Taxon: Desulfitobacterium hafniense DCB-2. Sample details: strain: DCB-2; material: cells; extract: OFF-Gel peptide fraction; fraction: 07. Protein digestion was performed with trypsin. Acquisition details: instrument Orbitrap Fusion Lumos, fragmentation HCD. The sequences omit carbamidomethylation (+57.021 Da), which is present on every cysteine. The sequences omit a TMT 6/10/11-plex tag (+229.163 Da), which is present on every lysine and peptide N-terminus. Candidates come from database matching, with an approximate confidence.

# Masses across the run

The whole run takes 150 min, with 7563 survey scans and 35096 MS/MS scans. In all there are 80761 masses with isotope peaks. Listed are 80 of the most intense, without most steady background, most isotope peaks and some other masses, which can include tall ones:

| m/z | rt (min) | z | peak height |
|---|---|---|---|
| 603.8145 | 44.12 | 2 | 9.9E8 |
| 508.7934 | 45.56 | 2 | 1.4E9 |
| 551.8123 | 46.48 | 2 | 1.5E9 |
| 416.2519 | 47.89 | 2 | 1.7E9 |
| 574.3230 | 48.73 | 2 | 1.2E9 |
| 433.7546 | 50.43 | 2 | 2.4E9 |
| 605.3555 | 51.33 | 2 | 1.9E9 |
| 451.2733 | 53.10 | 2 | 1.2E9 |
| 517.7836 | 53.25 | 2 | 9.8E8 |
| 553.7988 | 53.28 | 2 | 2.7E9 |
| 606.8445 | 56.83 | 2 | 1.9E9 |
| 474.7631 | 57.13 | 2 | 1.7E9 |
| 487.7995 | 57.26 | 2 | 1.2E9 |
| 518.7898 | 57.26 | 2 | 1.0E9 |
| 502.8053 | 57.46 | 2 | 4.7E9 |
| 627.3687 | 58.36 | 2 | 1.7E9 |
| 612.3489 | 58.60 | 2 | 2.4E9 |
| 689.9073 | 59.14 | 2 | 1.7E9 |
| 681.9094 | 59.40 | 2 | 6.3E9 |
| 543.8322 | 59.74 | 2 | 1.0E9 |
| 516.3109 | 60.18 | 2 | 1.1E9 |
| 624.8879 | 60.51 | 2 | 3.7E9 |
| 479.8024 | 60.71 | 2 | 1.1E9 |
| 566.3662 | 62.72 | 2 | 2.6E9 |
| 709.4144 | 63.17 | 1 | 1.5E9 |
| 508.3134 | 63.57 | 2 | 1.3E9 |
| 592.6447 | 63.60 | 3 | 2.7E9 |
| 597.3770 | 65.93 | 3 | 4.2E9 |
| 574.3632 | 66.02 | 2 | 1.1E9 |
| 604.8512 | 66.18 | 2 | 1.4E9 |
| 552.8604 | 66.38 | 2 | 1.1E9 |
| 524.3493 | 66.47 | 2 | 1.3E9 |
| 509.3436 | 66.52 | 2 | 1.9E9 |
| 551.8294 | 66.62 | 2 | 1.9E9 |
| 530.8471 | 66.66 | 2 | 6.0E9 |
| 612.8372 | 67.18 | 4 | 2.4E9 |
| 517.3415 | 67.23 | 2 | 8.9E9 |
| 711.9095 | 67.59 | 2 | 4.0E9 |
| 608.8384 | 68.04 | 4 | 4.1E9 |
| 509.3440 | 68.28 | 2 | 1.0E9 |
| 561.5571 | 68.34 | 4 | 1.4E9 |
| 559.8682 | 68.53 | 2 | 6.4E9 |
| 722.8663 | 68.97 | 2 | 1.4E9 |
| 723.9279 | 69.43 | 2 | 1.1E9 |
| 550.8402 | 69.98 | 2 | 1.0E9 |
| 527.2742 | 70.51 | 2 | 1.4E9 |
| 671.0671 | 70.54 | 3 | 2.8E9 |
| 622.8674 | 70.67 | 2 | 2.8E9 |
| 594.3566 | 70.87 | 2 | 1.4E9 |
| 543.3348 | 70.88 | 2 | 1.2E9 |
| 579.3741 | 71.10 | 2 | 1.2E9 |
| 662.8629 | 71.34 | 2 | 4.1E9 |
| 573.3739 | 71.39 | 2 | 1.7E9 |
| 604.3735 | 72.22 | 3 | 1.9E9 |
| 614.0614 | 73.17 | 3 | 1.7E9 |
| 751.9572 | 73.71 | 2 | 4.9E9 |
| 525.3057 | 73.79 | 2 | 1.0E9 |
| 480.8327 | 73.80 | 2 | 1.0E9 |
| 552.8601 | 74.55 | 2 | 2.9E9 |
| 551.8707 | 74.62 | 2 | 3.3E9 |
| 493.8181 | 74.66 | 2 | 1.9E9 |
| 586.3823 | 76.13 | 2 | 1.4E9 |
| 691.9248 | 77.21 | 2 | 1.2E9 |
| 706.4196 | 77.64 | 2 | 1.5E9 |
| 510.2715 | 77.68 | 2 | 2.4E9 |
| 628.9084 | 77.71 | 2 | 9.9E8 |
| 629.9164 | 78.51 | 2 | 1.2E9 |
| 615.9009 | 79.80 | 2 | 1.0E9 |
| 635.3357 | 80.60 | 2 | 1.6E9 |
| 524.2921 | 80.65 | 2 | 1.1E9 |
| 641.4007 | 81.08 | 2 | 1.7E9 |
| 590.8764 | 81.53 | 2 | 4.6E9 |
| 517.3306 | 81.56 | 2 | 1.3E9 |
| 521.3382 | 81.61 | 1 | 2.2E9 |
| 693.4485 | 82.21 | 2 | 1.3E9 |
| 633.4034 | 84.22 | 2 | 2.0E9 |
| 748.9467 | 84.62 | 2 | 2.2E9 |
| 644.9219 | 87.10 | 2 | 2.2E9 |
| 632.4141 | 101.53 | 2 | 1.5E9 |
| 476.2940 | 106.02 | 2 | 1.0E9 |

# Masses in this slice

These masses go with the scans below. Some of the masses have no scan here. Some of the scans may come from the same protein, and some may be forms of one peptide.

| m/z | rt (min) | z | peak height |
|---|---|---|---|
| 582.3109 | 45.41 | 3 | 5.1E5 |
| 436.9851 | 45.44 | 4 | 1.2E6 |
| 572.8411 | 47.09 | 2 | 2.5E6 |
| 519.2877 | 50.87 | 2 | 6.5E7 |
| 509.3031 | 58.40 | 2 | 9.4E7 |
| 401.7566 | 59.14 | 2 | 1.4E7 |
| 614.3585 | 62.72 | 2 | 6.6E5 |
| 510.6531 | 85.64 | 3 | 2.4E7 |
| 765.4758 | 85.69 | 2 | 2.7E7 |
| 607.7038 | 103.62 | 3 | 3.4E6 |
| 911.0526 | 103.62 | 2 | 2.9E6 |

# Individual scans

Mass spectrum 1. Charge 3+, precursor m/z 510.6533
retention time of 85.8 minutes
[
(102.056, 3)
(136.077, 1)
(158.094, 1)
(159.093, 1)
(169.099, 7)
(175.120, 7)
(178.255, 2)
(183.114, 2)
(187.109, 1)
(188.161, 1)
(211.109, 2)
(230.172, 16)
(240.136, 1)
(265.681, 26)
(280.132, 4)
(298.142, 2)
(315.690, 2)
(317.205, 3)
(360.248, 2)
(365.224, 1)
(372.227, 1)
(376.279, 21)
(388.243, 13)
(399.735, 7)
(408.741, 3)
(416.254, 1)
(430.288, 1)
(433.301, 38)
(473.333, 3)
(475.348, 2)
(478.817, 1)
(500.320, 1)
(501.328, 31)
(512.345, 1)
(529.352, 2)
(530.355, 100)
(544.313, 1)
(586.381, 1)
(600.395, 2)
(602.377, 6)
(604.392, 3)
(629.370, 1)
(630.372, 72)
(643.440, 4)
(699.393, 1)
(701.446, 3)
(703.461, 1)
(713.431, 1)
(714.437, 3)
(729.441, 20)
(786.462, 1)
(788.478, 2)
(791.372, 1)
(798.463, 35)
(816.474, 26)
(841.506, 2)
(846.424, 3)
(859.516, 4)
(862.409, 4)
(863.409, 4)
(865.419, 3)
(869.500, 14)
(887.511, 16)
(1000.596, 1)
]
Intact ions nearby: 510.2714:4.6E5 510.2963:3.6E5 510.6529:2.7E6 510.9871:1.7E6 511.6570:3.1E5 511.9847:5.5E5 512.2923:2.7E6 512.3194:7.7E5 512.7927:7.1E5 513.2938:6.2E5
Matched peaks: 376.279 y1, 433.301 y2, 530.355 y3, 265.681 y3++, 643.440 y4, 317.205 b1, 388.243 b2, 501.328 b3, 630.372 b4, 729.441 b5, 816.474 b6, 887.511 b7, 1000.596 b8, 512.345 y3-H2O, 798.463 b6-H2O, 869.500 b7-H2O, 360.248 a2, 473.333 a3, 602.377 a4, 701.446 a5, 788.478 a6, 859.516 a7, 169.099 int(VS-H2O), 187.109 int(VS), 102.056 imm E, 230.172 tag ion
Top candidate: SALEVSALPGK, 99%
From: DNA gyrase subunit B (gyrB, B8FXX0)

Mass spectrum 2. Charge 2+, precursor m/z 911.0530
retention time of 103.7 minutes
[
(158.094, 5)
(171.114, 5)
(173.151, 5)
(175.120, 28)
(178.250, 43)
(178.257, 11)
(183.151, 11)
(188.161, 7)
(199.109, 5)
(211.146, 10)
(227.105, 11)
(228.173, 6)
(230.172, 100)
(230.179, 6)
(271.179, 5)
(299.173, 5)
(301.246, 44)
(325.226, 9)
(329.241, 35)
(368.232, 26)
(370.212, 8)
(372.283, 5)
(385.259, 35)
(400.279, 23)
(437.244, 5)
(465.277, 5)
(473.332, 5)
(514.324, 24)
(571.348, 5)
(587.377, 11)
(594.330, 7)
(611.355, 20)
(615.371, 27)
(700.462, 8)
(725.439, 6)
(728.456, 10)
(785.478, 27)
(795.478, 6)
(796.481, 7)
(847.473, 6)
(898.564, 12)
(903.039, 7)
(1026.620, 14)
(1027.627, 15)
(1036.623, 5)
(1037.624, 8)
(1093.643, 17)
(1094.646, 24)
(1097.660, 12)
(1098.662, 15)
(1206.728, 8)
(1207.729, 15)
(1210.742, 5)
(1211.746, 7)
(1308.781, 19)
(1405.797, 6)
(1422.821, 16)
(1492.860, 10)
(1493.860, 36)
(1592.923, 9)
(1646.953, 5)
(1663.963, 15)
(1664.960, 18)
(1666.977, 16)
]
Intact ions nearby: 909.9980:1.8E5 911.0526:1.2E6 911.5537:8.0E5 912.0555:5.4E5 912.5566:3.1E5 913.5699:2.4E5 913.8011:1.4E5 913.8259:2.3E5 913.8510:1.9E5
Matched peaks: 175.120 y1, 385.259 y3, 611.355 y5, 795.478 y7, 1036.623 y9, 1093.643 y10, 1206.728 y11, 1492.860 y14, 329.241 b1, 400.279 b2, 514.324 b3, 615.371 b4, 728.456 b5, 785.478 b6, 898.564 b7, 1026.620 b8, 1097.660 b9, 1210.742 b10, 158.094 y1-NH3, 271.179 y2-NH3, 368.232 y3-NH3, 594.330 y5-NH3, 301.246 a1, 372.283 a2, 587.377 a4, 700.462 a5, 171.114 int(IG), 183.151 int(LP-CO), 199.109 int(PE-CO), 211.146 int(LP), 227.105 int(PE), 299.173 int(GLQ), 370.212 int(GLQA), 437.244 int(LPEP), 230.172 tag ion, 1027.627 b8 M+1, 1098.662 b9 M+1
Top candidate: VANTIGLQALPEPLR, 99%
From: Probable cell division protein WhiA (whiA, B8FXW4)

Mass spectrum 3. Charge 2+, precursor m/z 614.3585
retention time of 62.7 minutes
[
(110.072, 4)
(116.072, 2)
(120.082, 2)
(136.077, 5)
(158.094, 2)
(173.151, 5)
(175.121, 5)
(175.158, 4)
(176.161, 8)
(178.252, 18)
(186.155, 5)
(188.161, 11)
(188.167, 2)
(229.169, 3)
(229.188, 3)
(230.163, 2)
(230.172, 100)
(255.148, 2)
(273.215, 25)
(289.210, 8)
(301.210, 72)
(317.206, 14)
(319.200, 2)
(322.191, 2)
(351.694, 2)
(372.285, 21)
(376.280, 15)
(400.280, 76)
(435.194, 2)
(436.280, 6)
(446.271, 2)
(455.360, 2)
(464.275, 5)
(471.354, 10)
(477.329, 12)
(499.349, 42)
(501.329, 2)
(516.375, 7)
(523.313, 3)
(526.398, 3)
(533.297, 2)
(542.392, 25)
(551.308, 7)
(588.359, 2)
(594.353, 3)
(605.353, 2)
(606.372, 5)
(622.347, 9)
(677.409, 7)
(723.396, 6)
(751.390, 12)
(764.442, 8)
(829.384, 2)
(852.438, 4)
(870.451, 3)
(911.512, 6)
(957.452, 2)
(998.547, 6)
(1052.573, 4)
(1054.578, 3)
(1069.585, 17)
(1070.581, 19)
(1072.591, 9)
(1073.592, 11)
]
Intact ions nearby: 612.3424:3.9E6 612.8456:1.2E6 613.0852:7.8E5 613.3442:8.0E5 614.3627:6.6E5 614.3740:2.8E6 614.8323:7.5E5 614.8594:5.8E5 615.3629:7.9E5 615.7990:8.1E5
Matched peaks: 376.280 y1, 477.329 y2, 606.372 y3, 677.409 y4, 764.442 y5, 911.512 y6, 317.206 b1, 464.275 b2, 551.308 b3, 622.347 b4, 751.390 b5, 852.438 b6, 588.359 y3-H2O, 533.297 b3-H2O, 289.210 a1, 436.280 a2, 523.313 a3, 594.353 a4, 723.396 a5, 605.353 precursor-H2O++, 120.082 imm F, 230.172 tag ion
Top candidate: SFSAETK, 99%
From: Probable cell division protein WhiA (whiA, B8FXW4)

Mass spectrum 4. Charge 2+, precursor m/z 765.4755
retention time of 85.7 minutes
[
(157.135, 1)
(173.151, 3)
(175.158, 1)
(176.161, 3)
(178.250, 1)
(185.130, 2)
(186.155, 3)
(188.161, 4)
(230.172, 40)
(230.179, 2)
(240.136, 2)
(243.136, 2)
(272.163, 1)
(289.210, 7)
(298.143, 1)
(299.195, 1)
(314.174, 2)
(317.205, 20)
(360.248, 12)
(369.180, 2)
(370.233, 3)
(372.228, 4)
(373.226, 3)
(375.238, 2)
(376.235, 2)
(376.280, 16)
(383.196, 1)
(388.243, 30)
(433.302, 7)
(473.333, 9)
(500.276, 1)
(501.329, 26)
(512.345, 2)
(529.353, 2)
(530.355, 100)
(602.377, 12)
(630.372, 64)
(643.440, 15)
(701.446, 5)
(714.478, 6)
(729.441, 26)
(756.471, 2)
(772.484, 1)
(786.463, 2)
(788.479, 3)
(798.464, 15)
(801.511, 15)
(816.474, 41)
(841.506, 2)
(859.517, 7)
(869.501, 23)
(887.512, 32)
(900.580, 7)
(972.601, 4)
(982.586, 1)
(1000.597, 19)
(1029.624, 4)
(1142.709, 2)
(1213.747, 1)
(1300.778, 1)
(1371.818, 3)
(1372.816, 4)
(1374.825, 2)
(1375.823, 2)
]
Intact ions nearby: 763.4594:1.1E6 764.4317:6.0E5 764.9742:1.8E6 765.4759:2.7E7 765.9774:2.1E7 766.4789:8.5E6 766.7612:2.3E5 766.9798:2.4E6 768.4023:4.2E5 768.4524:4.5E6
The same neutral mass as scan 1, in a different charge state and at about the same time. The peaks in common include that scan's b5, b6, b7, b8, y1, y2, y3 and y4.
Matched peaks: 376.280 y1, 433.302 y2, 530.355 y3, 643.440 y4, 714.478 y5, 801.511 y6, 900.580 y7, 1029.624 y8, 1142.709 y9, 1213.747 y10, 317.205 b1, 388.243 b2, 501.329 b3, 630.372 b4, 729.441 b5, 816.474 b6, 887.512 b7, 1000.597 b8, 512.345 y3-H2O, 370.233 b2-H2O, 798.464 b6-H2O, 869.501 b7-H2O, 982.586 b8-H2O, 289.210 a1, 360.248 a2, 473.333 a3, 602.377 a4, 701.446 a5, 788.479 a6, 859.517 a7, 972.601 a8, 756.471 precursor-H2O++, 157.135 int(AL-CO), 185.130 int(AL), 243.136 int(LE), 272.163 int(SAL), 314.174 int(ALE), 230.172 tag ion
Top candidate: SALEVSALPGK, 99%
From: DNA gyrase subunit B (gyrB, B8FXX0)

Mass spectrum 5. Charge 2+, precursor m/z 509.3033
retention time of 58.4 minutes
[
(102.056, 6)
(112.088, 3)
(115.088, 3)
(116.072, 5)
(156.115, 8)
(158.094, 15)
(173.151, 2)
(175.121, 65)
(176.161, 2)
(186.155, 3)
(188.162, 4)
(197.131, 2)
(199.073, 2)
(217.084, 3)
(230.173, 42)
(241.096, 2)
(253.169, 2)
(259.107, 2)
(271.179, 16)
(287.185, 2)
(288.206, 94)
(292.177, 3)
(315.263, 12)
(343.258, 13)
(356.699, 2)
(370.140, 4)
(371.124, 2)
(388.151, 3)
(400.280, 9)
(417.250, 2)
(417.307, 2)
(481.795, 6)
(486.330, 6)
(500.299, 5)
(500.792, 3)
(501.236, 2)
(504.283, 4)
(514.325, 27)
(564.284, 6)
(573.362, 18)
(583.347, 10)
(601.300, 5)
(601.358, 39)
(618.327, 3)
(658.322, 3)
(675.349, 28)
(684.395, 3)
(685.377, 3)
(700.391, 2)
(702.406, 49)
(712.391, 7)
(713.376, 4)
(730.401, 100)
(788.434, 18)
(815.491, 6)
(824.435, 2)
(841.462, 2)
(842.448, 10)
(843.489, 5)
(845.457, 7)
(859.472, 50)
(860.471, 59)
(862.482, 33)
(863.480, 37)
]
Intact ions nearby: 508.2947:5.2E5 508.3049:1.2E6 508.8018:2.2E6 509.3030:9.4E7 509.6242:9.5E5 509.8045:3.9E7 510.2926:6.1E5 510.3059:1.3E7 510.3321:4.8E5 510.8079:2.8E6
Matched peaks: 175.121 y1, 288.206 y2, 417.250 y3, 504.283 y4, 618.327 y5, 675.349 y6, 343.258 b1, 400.280 b2, 514.325 b3, 601.358 b4, 730.401 b5, 843.489 b6, 158.094 y1-NH3, 271.179 y2-NH3, 601.300 y5-NH3, 658.322 y6-NH3, 583.347 b4-H2O, 712.391 b5-H2O, 713.376 b5-NH3, 315.263 a1, 486.330 a3, 573.362 a4, 702.406 a5, 815.491 a6, 500.299 precursor-H2O++, 500.792 precursor-NH3++, 199.073 int(SE-H2O), 217.084 int(SE), 241.096 int(GNS-H2O), 259.107 int(GNS), 388.151 int(GNSE), 102.056 imm E, 112.088 imm R-NH3, 230.173 tag ion
Top candidate: LGNSEIR, 99%
From: DNA gyrase subunit B (gyrB, B8FXX0)

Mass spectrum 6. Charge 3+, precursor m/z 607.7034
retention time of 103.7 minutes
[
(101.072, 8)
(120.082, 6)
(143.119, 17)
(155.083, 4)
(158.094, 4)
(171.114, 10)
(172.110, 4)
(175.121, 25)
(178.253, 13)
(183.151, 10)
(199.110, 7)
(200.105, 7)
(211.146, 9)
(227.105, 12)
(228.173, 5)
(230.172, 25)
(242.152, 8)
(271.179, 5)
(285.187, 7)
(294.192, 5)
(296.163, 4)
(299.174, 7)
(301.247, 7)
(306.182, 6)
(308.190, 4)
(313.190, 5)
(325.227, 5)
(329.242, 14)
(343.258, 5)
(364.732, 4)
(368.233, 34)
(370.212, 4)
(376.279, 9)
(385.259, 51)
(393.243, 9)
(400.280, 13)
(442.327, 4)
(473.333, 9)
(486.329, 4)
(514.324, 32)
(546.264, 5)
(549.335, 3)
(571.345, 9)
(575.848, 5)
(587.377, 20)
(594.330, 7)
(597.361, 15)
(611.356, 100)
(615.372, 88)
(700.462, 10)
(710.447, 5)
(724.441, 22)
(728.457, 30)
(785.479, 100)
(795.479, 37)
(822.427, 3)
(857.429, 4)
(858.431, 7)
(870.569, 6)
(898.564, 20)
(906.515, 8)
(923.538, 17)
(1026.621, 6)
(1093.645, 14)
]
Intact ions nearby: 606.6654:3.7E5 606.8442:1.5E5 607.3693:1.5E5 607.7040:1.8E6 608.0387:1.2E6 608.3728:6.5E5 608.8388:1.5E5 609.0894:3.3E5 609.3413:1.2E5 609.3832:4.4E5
The same neutral mass as scan 2, at another charge and at about the same time. Recurring here: scan 2's b6, b7, b8, y1, y3, y5, y7 and y10.
Matched peaks: 175.121 y1, 385.259 y3, 611.356 y5, 306.182 y5++, 724.441 y6, 795.479 y7, 923.538 y8, 1093.645 y10, 329.242 b1, 400.280 b2, 514.324 b3, 615.372 b4, 728.457 b5, 785.479 b6, 898.564 b7, 1026.621 b8, 158.094 y1-NH3, 271.179 y2-NH3, 368.233 y3-NH3, 594.330 y5-NH3, 906.515 y8-NH3, 597.361 b4-H2O, 710.447 b5-H2O, 301.247 a1, 486.329 a3, 587.377 a4, 700.462 a5, 870.569 a7, 143.119 int(IG-CO), 171.114 int(IG), 172.110 int(QA-CO), 183.151 int(LP-CO), 199.110 int(PE-CO), 200.105 int(QA), 211.146 int(LP), 227.105 int(PE), 242.152 int(LQ), 299.174 int(GLQ), 313.190 int(LQA), 370.212 int(GLQA), 101.072 imm Q, 230.172 tag ion
Top candidate: VANTIGLQALPEPLR, 99%
From: Probable cell division protein WhiA (whiA, B8FXW4)

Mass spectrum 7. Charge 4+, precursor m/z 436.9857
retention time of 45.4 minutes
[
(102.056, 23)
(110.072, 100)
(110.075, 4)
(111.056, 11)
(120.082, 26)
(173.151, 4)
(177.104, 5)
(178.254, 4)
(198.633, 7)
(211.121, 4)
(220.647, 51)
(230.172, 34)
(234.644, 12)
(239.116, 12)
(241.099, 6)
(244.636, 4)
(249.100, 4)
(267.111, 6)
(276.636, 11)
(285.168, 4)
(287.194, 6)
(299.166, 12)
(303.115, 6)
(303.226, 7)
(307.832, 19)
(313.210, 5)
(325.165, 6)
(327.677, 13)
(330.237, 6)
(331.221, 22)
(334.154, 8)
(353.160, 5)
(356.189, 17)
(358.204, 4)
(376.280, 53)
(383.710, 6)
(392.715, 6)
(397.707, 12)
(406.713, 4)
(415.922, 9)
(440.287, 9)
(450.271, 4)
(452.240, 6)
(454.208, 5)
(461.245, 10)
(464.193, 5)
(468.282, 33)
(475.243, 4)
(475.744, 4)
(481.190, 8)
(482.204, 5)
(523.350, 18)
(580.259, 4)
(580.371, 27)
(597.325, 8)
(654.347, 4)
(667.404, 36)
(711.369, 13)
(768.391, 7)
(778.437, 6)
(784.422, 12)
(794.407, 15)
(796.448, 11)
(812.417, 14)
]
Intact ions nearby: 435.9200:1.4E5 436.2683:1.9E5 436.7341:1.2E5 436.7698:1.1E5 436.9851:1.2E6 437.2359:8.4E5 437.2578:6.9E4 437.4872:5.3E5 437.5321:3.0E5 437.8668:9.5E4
Matched peaks: 376.280 y1, 523.350 y2, 580.371 y3, 667.404 y4, 796.448 y5, 331.221 b1, 468.282 b2, 234.644 b2++, 597.325 b3, 299.166 b3++, 654.347 b4, 327.677 b4++, 711.369 b5, 356.189 b5++, 812.417 b6, 406.713 b6++, 475.243 b7++, 778.437 y5-H2O, 450.271 b2-H2O, 794.407 b6-H2O, 397.707 b6-H2O++, 303.226 a1, 440.287 a2, 784.422 a6, 211.121 int(TH-CO), 239.116 int(TH), 249.100 int(HE-H2O), 267.111 int(HE), 353.160 int(GGTH), 102.056 imm E, 110.072 imm H, 120.082 imm F, 230.172 tag ion, 475.744 b7++ M+1
Top candidate: THEGGTHESGFK, 99%
From: DNA gyrase subunit B (gyrB, B8FXX0)

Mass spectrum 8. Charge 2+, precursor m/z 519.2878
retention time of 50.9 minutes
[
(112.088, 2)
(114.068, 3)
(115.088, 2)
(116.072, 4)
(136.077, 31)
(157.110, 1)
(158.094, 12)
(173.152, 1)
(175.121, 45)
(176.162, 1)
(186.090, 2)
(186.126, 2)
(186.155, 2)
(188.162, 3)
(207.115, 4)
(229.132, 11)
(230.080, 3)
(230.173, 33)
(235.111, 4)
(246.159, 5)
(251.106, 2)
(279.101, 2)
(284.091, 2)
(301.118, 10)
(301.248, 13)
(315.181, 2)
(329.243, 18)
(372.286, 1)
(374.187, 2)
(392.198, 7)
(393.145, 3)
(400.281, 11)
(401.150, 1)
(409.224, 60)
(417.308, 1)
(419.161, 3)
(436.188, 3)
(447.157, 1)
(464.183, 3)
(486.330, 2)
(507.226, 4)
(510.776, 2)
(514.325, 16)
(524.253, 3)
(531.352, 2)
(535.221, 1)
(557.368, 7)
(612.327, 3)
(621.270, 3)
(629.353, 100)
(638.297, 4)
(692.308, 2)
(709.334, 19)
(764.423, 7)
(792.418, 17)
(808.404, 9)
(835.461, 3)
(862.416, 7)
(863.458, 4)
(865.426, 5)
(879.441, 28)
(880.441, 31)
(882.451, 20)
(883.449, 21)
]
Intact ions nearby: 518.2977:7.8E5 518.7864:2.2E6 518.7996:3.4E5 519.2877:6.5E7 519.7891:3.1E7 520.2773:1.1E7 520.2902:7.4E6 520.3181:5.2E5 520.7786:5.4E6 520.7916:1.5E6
Matched peaks: 175.121 y1, 246.159 y2, 409.224 y3, 524.253 y4, 638.297 y5, 709.334 y6, 329.243 b1, 400.281 b2, 514.325 b3, 629.353 b4, 792.418 b5, 863.458 b6, 157.110 y1-H2O, 158.094 y1-NH3, 229.132 y2-NH3, 392.198 y3-NH3, 507.226 y4-NH3, 621.270 y5-NH3, 692.308 y6-NH3, 612.327 b4-NH3, 301.248 a1, 372.286 a2, 486.330 a3, 764.423 a5, 835.461 a6, 510.776 precursor-NH3++, 186.090 int(AN), 207.115 int(YA-CO), 230.080 int(ND), 235.111 int(YA), 251.106 int(DY-CO), 279.101 int(DY), 301.118 int(AND), 393.145 int(NDY), 464.183 int(ANDY), 112.088 imm R-NH3, 136.077 imm Y, 230.173 tag ion
Top candidate: VANDYAR, 99%
From: DNA gyrase subunit B (gyrB, B8FXX0)

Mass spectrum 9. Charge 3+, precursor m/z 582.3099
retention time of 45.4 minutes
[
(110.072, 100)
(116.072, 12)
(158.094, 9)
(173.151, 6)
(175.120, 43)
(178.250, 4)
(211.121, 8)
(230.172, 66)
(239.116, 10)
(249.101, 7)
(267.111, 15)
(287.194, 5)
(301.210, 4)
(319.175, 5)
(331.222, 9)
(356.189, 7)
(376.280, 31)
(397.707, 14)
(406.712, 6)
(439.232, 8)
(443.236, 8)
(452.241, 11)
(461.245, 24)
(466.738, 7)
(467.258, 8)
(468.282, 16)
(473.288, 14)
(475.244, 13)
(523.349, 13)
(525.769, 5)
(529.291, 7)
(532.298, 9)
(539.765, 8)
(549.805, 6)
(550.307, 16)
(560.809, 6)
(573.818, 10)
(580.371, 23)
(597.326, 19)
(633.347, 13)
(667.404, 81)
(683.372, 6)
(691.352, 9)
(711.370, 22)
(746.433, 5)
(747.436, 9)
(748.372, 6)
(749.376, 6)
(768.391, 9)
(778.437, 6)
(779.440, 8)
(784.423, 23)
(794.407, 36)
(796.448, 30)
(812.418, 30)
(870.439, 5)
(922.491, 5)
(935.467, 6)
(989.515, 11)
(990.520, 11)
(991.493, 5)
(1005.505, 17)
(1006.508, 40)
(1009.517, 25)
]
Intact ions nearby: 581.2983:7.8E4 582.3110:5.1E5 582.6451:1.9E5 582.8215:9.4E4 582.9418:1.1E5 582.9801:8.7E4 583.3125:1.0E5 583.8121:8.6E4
The same neutral mass as scan 7, at another charge and at about the same time. The peaks in common include scan 7's b6, b6++, b7++, y1, y2, y3, y4 and y5.
Matched peaks: 376.280 y1, 523.349 y2, 580.371 y3, 667.404 y4, 796.448 y5, 467.258 y6++, 331.222 b1, 468.282 b2, 597.326 b3, 711.370 b5, 356.189 b5++, 812.418 b6, 406.712 b6++, 475.244 b7++, 539.765 b8++, 778.437 y5-H2O, 794.407 b6-H2O, 397.707 b6-H2O++, 683.372 a5, 784.423 a6, 211.121 int(TH-CO), 239.116 int(TH), 249.101 int(HE-H2O), 267.111 int(HE), 110.072 imm H, 230.172 tag ion
Top candidate: THEGGTHESGFK, 99%
From: DNA gyrase subunit B (gyrB, B8FXX0)

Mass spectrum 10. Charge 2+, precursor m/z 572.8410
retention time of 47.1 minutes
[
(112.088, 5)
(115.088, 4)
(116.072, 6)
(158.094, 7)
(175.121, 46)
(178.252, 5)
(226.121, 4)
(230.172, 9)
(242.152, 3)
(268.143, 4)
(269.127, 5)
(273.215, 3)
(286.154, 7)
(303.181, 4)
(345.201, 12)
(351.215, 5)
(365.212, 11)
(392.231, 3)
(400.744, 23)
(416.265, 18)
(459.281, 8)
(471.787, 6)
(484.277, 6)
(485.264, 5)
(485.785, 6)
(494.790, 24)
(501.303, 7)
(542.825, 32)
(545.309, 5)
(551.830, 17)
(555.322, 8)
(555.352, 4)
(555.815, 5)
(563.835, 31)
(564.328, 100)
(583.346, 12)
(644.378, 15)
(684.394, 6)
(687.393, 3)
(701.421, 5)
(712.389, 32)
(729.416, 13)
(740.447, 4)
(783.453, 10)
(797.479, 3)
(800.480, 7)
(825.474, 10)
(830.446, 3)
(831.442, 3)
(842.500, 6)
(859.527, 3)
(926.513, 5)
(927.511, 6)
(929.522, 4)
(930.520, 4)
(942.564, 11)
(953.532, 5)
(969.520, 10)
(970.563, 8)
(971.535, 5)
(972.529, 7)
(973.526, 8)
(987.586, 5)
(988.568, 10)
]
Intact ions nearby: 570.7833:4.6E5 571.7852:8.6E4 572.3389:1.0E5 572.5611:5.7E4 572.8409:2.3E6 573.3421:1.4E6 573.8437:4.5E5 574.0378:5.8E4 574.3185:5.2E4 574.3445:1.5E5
Matched peaks: 175.121 y1, 303.181 y2, 416.265 y3, 545.309 y4, 644.378 y5, 800.480 y6, 400.744 y6++, 345.201 b1, 501.303 b2, 729.416 b4, 365.212 b4++, 842.500 b5, 970.563 b6, 485.785 b6++, 158.094 y1-NH3, 286.154 y2-NH3, 783.453 y6-NH3, 392.231 y6-NH3++, 484.277 b2-NH3, 583.346 b3-NH3, 712.389 b4-NH3, 825.474 b5-NH3, 953.532 b6-NH3, 701.421 a4, 942.564 a6, 563.835 precursor-H2O++, 564.328 precursor-NH3++, 242.152 int(IQ), 112.088 imm R-NH3, 230.172 tag ion
Top candidate: DRVEIQR, 99%
From: DNA gyrase subunit B (gyrB, B8FXX0)

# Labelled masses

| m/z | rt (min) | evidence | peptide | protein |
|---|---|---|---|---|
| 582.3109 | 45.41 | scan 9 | THEGGTHESGFK | gyrB |
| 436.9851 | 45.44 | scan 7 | THEGGTHESGFK | gyrB |
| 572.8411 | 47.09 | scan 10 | DRVEIQR | gyrB |
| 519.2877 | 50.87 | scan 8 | VANDYAR | gyrB |
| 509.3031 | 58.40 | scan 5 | LGNSEIR | gyrB |
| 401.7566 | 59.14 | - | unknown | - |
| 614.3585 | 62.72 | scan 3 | SFSAETK | whiA |
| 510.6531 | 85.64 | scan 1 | SALEVSALPGK | gyrB |
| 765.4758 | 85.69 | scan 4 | SALEVSALPGK | gyrB |
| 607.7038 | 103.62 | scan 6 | VANTIGLQALPEPLR | whiA |
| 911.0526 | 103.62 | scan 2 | VANTIGLQALPEPLR | whiA |

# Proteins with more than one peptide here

- Scans 1, 4, 5, 7, 8, 9 and 10: 5 peptides of DNA gyrase subunit B (gyrB, B8FXX0). These scans cover residues 286-297, 303-309, 351-357, 407-417 and 572-578 of its 644 residues.
- Scans 2, 3 and 6: 2 peptides of Probable cell division protein WhiA (whiA, B8FXW4). These scans cover residues 2-8 and 248-262 of its 317 residues.